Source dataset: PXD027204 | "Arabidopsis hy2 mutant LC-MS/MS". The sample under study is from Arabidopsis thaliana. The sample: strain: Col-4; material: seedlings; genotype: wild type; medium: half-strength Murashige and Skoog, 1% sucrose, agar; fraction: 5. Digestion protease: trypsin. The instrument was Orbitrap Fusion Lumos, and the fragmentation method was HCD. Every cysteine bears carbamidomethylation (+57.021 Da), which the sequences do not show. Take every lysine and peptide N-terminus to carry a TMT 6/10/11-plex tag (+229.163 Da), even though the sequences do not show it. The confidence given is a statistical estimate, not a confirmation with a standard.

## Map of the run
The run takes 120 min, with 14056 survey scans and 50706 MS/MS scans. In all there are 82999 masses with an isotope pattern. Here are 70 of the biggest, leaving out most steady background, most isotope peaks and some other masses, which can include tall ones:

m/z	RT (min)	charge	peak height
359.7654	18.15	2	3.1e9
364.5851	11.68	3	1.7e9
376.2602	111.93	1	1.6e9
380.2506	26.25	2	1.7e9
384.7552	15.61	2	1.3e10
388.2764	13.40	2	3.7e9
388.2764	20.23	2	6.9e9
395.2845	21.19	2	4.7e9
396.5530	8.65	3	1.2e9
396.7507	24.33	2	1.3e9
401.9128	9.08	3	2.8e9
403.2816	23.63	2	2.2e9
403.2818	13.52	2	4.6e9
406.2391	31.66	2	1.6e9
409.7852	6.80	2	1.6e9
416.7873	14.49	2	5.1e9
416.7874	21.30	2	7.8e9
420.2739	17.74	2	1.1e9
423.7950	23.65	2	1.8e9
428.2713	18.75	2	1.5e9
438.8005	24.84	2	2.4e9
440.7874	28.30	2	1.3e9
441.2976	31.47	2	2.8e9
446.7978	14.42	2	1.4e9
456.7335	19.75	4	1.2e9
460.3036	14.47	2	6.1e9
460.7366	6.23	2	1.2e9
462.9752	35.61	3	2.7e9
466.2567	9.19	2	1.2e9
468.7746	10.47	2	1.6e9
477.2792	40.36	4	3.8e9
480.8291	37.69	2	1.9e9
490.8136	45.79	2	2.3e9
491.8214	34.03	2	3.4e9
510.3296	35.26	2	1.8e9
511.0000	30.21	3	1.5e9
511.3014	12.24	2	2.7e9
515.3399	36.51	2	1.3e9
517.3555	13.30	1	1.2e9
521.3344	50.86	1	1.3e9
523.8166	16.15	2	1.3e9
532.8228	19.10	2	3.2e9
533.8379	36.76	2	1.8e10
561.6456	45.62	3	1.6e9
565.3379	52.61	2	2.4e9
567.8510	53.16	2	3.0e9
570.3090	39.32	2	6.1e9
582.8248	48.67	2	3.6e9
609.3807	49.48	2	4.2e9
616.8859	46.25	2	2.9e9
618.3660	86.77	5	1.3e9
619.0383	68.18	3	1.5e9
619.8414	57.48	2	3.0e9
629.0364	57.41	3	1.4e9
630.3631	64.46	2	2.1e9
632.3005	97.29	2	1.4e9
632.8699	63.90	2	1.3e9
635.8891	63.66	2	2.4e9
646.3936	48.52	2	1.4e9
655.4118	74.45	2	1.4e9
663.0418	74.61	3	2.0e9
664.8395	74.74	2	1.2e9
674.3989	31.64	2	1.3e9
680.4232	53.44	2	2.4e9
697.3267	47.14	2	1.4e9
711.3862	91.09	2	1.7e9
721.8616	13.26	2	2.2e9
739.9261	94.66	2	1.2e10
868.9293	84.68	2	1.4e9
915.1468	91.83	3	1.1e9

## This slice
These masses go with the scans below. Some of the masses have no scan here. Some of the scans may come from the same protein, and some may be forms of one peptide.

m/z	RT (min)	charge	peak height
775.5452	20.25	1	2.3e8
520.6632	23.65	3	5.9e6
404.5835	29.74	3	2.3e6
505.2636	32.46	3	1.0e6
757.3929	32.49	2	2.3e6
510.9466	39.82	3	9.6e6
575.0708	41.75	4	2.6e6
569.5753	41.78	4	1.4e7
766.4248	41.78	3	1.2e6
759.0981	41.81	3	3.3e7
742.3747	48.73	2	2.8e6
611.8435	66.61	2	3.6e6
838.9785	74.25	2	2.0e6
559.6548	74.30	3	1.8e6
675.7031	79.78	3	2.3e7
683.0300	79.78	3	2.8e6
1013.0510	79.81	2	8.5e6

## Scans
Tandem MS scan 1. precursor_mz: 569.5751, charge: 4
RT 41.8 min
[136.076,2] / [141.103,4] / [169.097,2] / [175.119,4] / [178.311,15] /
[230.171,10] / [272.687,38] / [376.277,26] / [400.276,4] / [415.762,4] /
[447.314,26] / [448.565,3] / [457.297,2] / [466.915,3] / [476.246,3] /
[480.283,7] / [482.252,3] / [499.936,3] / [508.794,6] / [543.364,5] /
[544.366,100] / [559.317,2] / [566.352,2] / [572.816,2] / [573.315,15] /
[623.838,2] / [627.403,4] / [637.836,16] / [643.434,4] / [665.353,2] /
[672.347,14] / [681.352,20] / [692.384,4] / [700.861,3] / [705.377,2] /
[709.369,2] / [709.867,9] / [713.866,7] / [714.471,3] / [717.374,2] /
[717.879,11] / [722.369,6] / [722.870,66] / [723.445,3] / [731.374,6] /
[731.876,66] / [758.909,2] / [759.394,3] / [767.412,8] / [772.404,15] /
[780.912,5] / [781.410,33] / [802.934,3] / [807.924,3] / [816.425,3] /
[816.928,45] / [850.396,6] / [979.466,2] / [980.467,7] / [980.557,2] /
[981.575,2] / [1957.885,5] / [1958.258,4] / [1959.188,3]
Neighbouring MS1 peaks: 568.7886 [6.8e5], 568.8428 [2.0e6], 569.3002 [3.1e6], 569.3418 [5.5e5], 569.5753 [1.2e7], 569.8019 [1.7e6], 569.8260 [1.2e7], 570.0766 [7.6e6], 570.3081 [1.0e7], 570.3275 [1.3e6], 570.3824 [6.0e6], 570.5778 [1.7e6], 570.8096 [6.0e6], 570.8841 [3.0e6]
Leading candidate: NKEEGEESTVAVPAK [99%]
From: DUF2996 family protein (NDHV, A8MR59)
Identified fragments:
PA-CO internal: 141.103
PA internal: 169.097
whole tag: 230.171
y3++: 272.687
y1: 376.277
b3++: 415.762
y2: 447.314
b4++: 480.283
b5++: 508.794
y3: 544.366
b6++: 573.315
b7++: 637.836
y4: 643.434
b8-H2O++: 672.347
b8++: 681.352
y5: 714.471
b9-H2O++: 722.870
b9++: 731.876
b10-H2O++: 772.404
b10++: 781.410
b11-H2O++: 807.924
b11++: 816.928

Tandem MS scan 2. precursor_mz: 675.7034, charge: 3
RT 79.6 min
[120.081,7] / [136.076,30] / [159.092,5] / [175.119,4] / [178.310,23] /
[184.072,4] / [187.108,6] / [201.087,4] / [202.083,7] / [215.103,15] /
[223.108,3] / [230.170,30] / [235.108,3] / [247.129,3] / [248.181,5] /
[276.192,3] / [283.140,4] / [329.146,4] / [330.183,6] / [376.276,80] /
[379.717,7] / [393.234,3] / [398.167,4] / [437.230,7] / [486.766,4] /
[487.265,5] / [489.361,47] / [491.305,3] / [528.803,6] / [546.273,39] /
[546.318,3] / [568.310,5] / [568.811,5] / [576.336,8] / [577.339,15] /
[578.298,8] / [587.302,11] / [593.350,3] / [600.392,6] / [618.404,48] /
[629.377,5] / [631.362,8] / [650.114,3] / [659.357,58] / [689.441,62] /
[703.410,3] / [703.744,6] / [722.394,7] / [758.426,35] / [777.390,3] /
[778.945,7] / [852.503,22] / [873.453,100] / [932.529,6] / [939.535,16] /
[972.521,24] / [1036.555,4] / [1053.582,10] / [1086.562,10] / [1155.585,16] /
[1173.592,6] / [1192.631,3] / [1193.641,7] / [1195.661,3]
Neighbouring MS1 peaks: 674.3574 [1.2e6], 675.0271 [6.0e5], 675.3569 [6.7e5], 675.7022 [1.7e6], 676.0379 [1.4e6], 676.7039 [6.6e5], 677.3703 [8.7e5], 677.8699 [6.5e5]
Leading candidate: DSNIVDVNSYAELK [99%]
From: Proline--tRNA ligase, chloroplastic/mitochondrial (OVA6, Q9FYR6)
Identified fragments:
immonium Y: 136.076
SN-H2O internal: 184.072
VD-CO internal: 187.108
AE internal: 201.087
SN internal: 202.083
VD internal: 215.103
whole tag: 230.170
YA internal: 235.108
DVN internal: 329.146
y1: 376.276
y2: 489.361
b3: 546.273
y8-NH3++: 568.310
y8-NH3++ isotope: 568.811
y3-H2O: 600.392
y3: 618.404
a4: 631.362
b4: 659.357
y4: 689.441
b5: 758.426
y5: 852.503
b6: 873.453
y6: 939.535
b7: 972.521
y7-NH3: 1036.555
y7: 1053.582
b8: 1086.562
b9-H2O: 1155.585
b9: 1173.592

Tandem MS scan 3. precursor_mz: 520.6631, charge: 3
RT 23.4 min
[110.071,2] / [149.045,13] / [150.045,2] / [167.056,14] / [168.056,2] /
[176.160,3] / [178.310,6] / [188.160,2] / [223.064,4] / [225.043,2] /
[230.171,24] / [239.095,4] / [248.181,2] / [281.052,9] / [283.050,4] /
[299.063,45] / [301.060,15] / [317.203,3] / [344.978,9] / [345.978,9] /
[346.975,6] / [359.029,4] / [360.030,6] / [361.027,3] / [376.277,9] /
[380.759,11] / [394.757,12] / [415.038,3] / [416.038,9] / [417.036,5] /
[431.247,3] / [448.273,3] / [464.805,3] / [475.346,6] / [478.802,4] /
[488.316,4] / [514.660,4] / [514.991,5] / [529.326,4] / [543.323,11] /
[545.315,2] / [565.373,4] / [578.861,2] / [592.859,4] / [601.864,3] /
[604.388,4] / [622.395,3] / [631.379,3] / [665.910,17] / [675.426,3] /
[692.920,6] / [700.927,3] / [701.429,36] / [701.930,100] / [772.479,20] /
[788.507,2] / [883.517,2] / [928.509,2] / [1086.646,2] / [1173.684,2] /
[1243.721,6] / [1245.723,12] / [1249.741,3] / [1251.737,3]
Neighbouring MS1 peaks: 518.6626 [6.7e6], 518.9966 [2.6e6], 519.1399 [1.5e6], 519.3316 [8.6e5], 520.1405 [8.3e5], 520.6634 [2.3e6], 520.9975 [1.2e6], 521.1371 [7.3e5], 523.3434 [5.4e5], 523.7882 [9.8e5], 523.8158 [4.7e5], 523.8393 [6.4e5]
Leading candidate: SNKPAEVK [99%]
From: Uncharacterized protein (At2g23390, A0A178W2B7)
Identified fragments:
whole tag: 230.171
b1: 317.203
y1: 376.277
b3++: 394.757
b2: 431.247
y2: 475.346
b5++: 478.802
precursor-H2O+++: 514.660
precursor-NH3+++: 514.991
b6++: 543.323
y6++: 565.373
b7++: 592.859
y3: 604.388
y7++: 622.395
y4: 675.426
y5: 772.479
b3: 788.507

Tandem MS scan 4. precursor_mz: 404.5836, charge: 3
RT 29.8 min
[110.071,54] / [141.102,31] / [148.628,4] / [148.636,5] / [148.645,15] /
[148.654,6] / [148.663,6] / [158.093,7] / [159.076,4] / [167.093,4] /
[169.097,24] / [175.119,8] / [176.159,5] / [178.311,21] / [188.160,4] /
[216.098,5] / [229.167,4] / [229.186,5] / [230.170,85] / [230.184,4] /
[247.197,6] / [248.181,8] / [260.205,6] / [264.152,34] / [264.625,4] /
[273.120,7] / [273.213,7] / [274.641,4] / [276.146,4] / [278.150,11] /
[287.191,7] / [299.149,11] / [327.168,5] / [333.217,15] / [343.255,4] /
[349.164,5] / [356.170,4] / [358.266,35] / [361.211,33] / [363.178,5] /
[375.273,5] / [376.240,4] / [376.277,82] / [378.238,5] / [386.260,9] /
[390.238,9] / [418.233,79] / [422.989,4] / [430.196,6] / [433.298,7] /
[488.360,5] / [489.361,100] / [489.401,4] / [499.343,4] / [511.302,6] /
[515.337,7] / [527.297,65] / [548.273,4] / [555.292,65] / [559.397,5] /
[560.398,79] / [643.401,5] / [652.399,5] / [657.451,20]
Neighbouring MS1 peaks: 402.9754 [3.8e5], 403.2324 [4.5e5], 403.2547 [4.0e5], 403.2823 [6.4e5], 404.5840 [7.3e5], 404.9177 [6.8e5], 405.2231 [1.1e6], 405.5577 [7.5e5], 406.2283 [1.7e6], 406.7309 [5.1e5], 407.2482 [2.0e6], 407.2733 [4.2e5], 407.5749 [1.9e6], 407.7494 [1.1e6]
Leading candidate: MGHPALK [99%]
From: Putative retroelement pol polyprotein (At2g06950, Q9SLL4)
Identified fragments:
immonium H: 110.071
PA-CO internal: 141.102
PA internal: 169.097
whole tag: 230.170
b3++: 278.150
a1: 333.217
y1-H2O: 358.266
b1: 361.211
GHPA internal: 363.178
y1: 376.277
a2: 390.238
b2: 418.233
y2: 489.361
a3: 527.297
b3: 555.292
y3: 560.398
y4: 657.451

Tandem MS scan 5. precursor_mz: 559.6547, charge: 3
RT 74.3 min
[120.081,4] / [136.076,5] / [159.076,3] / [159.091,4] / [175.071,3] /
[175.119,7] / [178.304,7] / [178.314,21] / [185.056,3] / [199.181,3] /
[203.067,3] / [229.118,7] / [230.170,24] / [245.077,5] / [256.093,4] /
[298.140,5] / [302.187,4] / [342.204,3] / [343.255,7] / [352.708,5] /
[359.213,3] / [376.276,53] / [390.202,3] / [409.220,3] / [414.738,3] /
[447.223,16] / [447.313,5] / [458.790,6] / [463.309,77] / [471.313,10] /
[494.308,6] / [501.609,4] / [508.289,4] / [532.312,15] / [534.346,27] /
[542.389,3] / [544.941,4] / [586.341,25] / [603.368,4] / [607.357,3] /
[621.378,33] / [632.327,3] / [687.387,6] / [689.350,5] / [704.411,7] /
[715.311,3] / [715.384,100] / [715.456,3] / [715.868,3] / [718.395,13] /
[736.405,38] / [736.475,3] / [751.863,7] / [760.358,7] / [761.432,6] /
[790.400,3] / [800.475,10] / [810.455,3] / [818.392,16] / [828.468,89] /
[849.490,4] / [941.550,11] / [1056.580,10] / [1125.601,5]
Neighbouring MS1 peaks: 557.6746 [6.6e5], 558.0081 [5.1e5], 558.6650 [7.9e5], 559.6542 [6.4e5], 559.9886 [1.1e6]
Leading candidate: LQDELLDSASK [99%]
From: SAM-dependent MTase RsmB/NOP-type domain-containing protein (Q9LK54)
Identified fragments:
SA internal: 159.076
DS-CO internal: 175.071
DS-H2O internal: 185.056
DS internal: 203.067
LD internal: 229.118
whole tag: 230.170
DE internal: 245.077
y4-H2O++: 302.187
LLD internal: 342.204
b1: 343.255
y1: 376.276
y2: 463.309
b2: 471.313
y3: 534.346
b3: 586.341
y4-H2O: 603.368
y4: 621.378
a4: 687.387
b4: 715.384
y5-H2O: 718.395
y5: 736.405
a5: 800.475
b5-H2O: 810.455
b5: 828.468
y6: 849.490
b6: 941.550
b7: 1056.580
b8-H2O: 1125.601

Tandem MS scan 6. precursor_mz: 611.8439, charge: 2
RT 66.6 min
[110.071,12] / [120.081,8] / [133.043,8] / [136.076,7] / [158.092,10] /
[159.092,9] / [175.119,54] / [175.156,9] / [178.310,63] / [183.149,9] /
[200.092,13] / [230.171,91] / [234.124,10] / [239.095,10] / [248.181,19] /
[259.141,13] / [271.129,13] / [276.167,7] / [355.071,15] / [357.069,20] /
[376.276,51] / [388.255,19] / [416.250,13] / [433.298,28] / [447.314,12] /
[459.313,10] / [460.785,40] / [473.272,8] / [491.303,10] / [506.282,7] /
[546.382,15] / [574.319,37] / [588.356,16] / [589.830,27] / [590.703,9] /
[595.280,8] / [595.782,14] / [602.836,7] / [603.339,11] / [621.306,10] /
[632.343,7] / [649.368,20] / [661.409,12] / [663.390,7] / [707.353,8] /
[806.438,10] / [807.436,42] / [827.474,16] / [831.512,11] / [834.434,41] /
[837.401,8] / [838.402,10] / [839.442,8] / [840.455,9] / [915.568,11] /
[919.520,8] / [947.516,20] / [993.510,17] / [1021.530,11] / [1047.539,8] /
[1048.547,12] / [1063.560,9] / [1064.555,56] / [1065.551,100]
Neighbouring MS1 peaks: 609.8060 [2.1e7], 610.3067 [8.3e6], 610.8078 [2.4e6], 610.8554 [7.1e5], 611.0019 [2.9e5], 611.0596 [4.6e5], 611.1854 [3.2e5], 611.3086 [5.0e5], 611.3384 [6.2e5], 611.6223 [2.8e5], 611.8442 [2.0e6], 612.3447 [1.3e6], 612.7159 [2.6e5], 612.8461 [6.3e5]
Leading candidate: WGTPYLTR [99%]
From: Uncharacterized protein (At2g23390, A0A178W2B7)
Identified fragments:
immonium Y: 136.076
y1-NH3: 158.092
immonium W: 159.092
y1: 175.119
whole tag: 230.171
y2-NH3: 259.141
y2: 276.167
a1: 388.255
b1: 416.250
b2: 473.272
b3: 574.319
precursor-H2O++: 602.836
precursor-H2O++ isotope: 603.339
y5-NH3: 632.343
y5: 649.368
a5: 806.438
y7: 807.436
b5: 834.434
a6: 919.520
b6: 947.516

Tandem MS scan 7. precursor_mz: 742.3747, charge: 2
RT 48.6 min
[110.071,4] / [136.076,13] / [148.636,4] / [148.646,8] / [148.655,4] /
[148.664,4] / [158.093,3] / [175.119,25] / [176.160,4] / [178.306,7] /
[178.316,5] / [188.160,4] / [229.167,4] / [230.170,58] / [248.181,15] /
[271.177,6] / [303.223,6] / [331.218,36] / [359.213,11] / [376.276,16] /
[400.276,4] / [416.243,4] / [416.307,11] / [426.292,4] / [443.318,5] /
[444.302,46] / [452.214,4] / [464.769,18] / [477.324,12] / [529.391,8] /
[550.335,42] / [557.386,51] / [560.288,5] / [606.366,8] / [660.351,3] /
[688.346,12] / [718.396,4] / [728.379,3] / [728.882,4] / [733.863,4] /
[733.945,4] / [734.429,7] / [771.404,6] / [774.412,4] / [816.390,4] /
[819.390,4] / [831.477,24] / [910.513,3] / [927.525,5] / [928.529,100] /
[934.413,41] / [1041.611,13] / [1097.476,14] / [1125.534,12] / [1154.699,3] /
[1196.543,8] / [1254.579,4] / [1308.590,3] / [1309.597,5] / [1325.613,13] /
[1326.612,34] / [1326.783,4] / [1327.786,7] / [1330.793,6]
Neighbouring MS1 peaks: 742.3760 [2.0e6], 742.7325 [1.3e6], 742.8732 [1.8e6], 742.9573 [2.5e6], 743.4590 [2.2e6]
Leading candidate: ESNQMDYVIR [99%]
From: Uncharacterized protein (At2g23390, A0A178W2B7)
Identified fragments:
immonium Y: 136.076
y1-NH3: 158.093
y1: 175.119
whole tag: 230.170
y2-NH3: 271.177
a1: 331.218
b1: 359.213
y4: 550.335
b3: 560.288
a4: 660.351
b4: 688.346
precursor-NH3++: 733.863
b5: 819.390
b6: 934.413
b7: 1097.476
y9: 1125.534
b8: 1196.543
Probably co-isolated: TILPPQETK (2+, m/z 742.96): y1 376.276, b2 444.302, y2 477.324, b3 557.386, y3 606.366, y4 734.429, y5 831.477, y6 928.529, y7 1041.611, y8 1154.699

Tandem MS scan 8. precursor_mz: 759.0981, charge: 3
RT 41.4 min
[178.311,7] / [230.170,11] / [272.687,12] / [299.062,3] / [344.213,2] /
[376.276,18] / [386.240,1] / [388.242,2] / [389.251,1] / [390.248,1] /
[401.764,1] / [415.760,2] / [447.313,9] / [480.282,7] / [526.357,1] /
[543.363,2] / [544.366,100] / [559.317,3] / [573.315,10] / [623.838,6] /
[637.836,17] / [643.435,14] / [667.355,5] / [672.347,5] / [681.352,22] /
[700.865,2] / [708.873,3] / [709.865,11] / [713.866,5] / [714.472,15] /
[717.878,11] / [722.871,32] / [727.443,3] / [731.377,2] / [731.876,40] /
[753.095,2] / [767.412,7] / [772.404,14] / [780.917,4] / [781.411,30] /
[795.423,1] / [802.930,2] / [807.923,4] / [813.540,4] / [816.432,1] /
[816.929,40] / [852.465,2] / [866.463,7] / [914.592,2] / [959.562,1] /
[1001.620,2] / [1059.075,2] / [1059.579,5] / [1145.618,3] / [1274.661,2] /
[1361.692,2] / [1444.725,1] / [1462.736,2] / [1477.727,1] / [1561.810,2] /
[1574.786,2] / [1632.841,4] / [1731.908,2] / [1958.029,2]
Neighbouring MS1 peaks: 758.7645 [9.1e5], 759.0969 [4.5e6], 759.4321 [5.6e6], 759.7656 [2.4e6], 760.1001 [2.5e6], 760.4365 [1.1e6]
The same neutral mass as scan 1, in a different charge state and at about the same time. Shared peaks include scan 1's b10++, b11++, y1, y2, y3, y3++, y4 and y5.
Leading candidate: NKEEGEESTVAVPAK [99%]
From: DUF2996 family protein (NDHV, A8MR59)
Identified fragments:
whole tag: 230.170
y3++: 272.687
b1: 344.213
y1: 376.276
b3++: 415.760
y2: 447.313
b4++: 480.282
y3-H2O: 526.357
y3: 544.366
b6++: 573.315
b7++: 637.836
y4: 643.435
b8-H2O++: 672.347
b8++: 681.352
y5: 714.472
b9-H2O++: 722.871
b9++: 731.876
precursor-H2O+++: 753.095
b10-H2O++: 772.404
b10++: 781.411
b11-H2O++: 807.923
y6: 813.540
b11++: 816.929
b12++: 866.463
y7: 914.592
b4: 959.562
y8: 1001.620
b6: 1145.618
b7: 1274.661
b8: 1361.692
b9-H2O: 1444.725
b9: 1462.736
b10: 1561.810
b11: 1632.841
b12: 1731.908

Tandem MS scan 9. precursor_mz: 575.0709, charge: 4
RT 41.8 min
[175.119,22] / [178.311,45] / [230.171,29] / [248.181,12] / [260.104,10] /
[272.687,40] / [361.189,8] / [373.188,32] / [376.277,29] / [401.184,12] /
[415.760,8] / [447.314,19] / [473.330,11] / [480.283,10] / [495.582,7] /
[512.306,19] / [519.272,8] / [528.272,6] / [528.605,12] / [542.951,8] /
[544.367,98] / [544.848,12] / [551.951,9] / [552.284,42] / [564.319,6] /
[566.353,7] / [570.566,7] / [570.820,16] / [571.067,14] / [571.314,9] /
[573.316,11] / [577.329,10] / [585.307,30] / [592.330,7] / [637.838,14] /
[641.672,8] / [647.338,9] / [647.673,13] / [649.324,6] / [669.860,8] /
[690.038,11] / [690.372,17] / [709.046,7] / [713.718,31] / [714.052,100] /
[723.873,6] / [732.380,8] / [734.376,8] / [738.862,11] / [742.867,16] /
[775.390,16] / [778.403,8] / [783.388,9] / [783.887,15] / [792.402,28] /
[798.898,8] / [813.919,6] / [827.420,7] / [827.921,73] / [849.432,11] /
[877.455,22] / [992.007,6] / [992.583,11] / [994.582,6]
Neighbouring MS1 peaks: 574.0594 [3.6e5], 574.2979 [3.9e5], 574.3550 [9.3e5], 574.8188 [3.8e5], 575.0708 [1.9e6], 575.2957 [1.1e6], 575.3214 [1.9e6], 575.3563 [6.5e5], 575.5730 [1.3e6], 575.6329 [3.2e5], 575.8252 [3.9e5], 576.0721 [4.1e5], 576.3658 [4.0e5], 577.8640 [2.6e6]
Leading candidate: unknown

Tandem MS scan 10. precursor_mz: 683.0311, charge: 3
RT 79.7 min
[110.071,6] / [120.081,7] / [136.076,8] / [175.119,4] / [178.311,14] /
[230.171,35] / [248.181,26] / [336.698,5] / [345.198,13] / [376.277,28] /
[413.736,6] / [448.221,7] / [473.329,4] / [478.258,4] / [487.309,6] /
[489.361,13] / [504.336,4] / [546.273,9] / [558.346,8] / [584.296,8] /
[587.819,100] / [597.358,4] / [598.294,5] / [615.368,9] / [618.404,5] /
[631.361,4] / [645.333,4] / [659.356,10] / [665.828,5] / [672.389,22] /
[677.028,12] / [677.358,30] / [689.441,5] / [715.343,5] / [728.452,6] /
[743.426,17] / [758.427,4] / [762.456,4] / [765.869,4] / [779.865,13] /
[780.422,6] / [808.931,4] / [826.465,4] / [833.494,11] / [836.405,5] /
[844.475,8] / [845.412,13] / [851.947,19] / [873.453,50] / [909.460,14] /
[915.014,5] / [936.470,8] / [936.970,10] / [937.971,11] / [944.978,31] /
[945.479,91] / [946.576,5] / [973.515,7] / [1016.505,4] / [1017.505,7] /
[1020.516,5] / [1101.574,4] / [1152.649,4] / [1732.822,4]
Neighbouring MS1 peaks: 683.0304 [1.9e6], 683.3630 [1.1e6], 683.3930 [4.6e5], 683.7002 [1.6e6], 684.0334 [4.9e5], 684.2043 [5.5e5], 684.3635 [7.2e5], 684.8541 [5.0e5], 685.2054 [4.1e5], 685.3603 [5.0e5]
Relative to scan 2, this peptide measures about 21.98 Da heavier. The peaks in common include that scan's b3, b4, b5, y1, y2, y3 and y4.
Leading candidate: DSNIVDVNSYAELK with a sodium ion in place of a proton (+21.982 Da) (unlocalised) [90%]
From: Proline--tRNA ligase, chloroplastic/mitochondrial (OVA6, Q9FYR6)
Identified fragments:
immonium Y: 136.076
whole tag: 230.171
b1: 345.198
y1: 376.277
y2: 489.361
b3: 546.273
y3: 618.404
a4: 631.361
y9++: 645.333
b4: 659.356
precursor-H2O+++: 677.028
precursor-NH3+++: 677.358
y4: 689.441
b5: 758.427
y13++: 851.947
y8: 1152.649

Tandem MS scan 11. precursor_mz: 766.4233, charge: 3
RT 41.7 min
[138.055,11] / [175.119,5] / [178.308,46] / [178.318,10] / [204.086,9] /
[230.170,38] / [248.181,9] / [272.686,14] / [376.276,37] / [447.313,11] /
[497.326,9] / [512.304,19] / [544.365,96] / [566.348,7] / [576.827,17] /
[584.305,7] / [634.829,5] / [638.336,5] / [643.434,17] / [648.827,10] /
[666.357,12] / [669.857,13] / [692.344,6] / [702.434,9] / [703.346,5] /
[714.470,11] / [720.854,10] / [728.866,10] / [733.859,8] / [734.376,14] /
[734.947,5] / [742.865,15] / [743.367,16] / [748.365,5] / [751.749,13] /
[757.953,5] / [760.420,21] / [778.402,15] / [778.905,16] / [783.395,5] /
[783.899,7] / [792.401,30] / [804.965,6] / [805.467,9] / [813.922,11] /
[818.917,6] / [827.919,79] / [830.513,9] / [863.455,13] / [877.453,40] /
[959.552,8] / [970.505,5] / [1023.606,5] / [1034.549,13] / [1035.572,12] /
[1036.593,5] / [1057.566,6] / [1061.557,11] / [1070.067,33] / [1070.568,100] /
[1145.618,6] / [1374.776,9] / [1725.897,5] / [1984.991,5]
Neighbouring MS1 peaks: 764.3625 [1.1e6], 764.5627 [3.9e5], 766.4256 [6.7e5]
Against scan 8, the neutral mass is about 21.98 Da heavier. Shared peaks include scan 8's b4, b6, y1, y2, y3, y3++, y4 and y5. Moved by the same mass, divided by the ion's charge: that scan's b7++ to 648.827, b8++ to 692.344, b9++ to 742.865, b10++ to 792.401, b11++ to 827.919.
Leading candidate: NKEEGEESTVAVPAK, carrying a sodium ion in place of a proton (+21.982 Da) at an undetermined site [90%]
From: DUF2996 family protein (NDHV, A8MR59)
Identified fragments:
whole tag: 230.170
y3++: 272.686
y1: 376.276
y2: 447.313
y3: 544.365
y9++: 576.827
y4: 643.434
b7++: 648.827
y11++: 669.857
b8++: 692.344
y5: 714.470
b9-H2O++: 733.859
y12++: 734.376
b9++: 742.865
b9++ isotope: 743.367
precursor-H2O+++: 760.420
b10-H2O++: 783.395
b10-H2O++ isotope: 783.899
b10++: 792.401
b11-H2O++: 818.917
b11++: 827.919
b3: 830.513
b12++: 877.453
b4: 959.552
b6: 1145.618

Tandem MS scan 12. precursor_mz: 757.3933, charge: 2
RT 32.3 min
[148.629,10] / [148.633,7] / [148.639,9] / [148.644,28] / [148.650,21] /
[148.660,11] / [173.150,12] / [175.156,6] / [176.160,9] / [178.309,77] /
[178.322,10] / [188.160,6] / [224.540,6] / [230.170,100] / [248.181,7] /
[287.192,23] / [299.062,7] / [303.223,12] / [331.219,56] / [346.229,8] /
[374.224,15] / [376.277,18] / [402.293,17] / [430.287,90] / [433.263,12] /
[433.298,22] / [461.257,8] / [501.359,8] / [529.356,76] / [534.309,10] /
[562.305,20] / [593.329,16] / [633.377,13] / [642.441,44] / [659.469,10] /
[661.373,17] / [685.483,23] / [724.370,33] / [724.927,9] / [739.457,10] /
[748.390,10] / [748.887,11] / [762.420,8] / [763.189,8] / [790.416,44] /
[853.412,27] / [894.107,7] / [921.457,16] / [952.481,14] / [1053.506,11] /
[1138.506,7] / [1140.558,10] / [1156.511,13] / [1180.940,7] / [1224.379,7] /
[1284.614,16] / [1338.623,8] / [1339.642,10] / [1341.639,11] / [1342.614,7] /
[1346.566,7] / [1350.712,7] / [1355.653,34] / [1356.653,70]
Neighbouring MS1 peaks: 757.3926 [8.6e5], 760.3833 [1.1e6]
Leading candidate: GSSTVEMCGK [99%]
From: Protein MULTIPLE CHLOROPLAST DIVISION SITE 1 (MCD1, Q8GWA7)
Identified fragments:
whole tag: 230.170
b1: 287.192
a2: 346.229
b2: 374.224
y1: 376.277
a3: 433.263
y2: 433.298
b3: 461.257
a4: 534.309
b4: 562.305
y3: 593.329
a5: 633.377
b5: 661.373
y4: 724.370
precursor-H2O++: 748.390
precursor-H2O++ isotope: 748.887
a6: 762.420
b6: 790.416
y5: 853.412
b7: 921.457
y6: 952.481
b9: 1138.506
y8: 1140.558

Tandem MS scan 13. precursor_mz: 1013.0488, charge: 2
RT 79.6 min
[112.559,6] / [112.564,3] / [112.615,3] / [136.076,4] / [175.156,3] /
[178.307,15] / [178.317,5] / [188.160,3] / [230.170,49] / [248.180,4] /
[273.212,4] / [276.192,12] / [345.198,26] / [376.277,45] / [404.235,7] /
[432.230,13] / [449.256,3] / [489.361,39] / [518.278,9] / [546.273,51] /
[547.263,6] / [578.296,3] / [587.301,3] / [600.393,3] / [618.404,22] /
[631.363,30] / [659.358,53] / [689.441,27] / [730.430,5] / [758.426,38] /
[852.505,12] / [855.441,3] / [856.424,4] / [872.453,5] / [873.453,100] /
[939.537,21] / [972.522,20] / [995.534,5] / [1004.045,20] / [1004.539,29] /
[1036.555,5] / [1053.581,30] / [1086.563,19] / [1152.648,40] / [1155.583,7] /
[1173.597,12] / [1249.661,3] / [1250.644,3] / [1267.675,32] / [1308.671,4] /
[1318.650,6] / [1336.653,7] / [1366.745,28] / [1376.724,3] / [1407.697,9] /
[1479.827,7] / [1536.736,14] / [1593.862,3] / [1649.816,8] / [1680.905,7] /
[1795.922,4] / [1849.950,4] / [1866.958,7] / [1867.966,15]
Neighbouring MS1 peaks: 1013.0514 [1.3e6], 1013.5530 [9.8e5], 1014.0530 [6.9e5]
The same neutral mass as scan 2, in a different charge state and at about the same time. Shared peaks include that scan's b9, y1, y2, y3, y4, y5, y6 and y7.
Leading candidate: DSNIVDVNSYAELK [99%]
From: Proline--tRNA ligase, chloroplastic/mitochondrial (OVA6, Q9FYR6)
Identified fragments:
immonium Y: 136.076
whole tag: 230.170
b1: 345.198
y1: 376.277
a2: 404.235
b2: 432.230
y2: 489.361
a3: 518.278
b3: 546.273
y3-H2O: 600.393
y3: 618.404
a4: 631.363
b4: 659.358
y4: 689.441
a5: 730.430
b5: 758.426
y5: 852.505
b6-H2O: 855.441
b6-NH3: 856.424
b6: 873.453
y6: 939.537
b7: 972.522
precursor-H2O++: 1004.045
precursor-NH3++: 1004.539
y7-NH3: 1036.555
y7: 1053.581
b8: 1086.563
y8: 1152.648
b9-H2O: 1155.583
b9: 1173.597
y9-H2O: 1249.661
y9-NH3: 1250.644
y9: 1267.675
a10: 1308.671
b10-H2O: 1318.650
b10: 1336.653
y10: 1366.745
b11: 1407.697
y11: 1479.827
b12: 1536.736
y12: 1593.862
b13: 1649.816
y13: 1680.905

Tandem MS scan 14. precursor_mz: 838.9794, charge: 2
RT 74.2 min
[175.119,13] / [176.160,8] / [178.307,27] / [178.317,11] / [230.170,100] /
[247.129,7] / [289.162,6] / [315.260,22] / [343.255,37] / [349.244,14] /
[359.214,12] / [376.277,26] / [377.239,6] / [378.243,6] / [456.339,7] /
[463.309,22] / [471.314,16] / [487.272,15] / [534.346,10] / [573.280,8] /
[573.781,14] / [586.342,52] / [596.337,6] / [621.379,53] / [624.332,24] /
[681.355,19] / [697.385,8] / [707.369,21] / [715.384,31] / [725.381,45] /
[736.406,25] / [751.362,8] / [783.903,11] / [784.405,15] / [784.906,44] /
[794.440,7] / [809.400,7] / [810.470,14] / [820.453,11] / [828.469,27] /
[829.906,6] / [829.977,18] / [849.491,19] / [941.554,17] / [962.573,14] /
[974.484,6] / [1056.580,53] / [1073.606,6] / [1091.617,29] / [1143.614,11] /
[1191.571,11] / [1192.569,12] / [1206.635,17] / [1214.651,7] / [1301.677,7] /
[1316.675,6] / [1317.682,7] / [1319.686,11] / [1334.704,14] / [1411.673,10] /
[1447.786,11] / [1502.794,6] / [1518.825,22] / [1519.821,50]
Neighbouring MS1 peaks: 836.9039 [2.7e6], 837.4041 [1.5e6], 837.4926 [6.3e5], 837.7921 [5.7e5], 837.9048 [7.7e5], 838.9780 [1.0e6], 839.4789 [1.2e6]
The same neutral mass as scan 5, in a different charge state and at about the same time. Shared peaks include scan 5's b6, b7, y1, y2, y3, y4, y5 and y6.
Leading candidate: LQDELLDSASK [99%]
From: SAM-dependent MTase RsmB/NOP-type domain-containing protein (Q9LK54)
Identified fragments:
whole tag: 230.170
a1: 315.260
b1: 343.255
y1: 376.277
y2: 463.309
b2: 471.314
y3: 534.346
b3: 586.342
y4: 621.379
b4: 715.384
y5: 736.406
b5: 828.469
precursor-H2O++: 829.977
y6: 849.491
b6: 941.554
y7: 962.573
b7: 1056.580
y8-H2O: 1073.606
y8: 1091.617
b8: 1143.614
y9: 1206.635
b9: 1214.651
b10: 1301.677
y10-NH3: 1317.682
y10: 1334.704

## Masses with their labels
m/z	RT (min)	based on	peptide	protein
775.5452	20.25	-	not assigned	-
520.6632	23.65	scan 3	SNKPAEVK	Uncharacterized protein (A0A178W2B7)
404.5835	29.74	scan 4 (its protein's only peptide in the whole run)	MGHPALK	Putative retroelement pol polyprotein (Q9SLL4) (rests on one peptide)
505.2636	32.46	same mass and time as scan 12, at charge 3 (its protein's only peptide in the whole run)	GSSTVEMCGK	MCD1 (rests on one peptide)
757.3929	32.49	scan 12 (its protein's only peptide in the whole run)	GSSTVEMCGK	MCD1 (rests on one peptide)
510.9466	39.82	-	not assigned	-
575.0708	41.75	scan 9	not assigned	-
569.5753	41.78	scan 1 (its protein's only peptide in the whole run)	NKEEGEESTVAVPAK	NDHV (rests on one peptide)
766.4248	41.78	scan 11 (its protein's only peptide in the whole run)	NKEEGEESTVAVPAK with a sodium ion in place of a proton (+21.982 Da) (unlocalised)	NDHV (rests on one peptide)
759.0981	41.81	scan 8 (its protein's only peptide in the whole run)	NKEEGEESTVAVPAK	NDHV (rests on one peptide)
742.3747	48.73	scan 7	ESNQMDYVIR	Uncharacterized protein (A0A178W2B7)
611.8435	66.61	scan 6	WGTPYLTR	Uncharacterized protein (A0A178W2B7)
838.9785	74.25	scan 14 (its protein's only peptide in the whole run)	LQDELLDSASK	SAM-dependent MTase RsmB/NOP-type domain-containing protein (Q9LK54) (rests on one peptide)
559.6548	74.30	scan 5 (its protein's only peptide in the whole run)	LQDELLDSASK	SAM-dependent MTase RsmB/NOP-type domain-containing protein (Q9LK54) (rests on one peptide)
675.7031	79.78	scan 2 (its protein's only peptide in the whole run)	DSNIVDVNSYAELK	OVA6 (rests on one peptide)
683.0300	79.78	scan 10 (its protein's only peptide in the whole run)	DSNIVDVNSYAELK plus a sodium ion in place of a proton (+21.982 Da), site not determined	OVA6 (rests on one peptide)
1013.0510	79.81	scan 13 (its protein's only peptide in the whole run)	DSNIVDVNSYAELK	OVA6 (rests on one peptide)

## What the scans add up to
- Scans 3, 6 and 7: 3 peptides of Uncharacterized protein (At2g23390, A0A178W2B7). These scans cover residues 46-53, 324-331 and 447-456 of its 469 residues.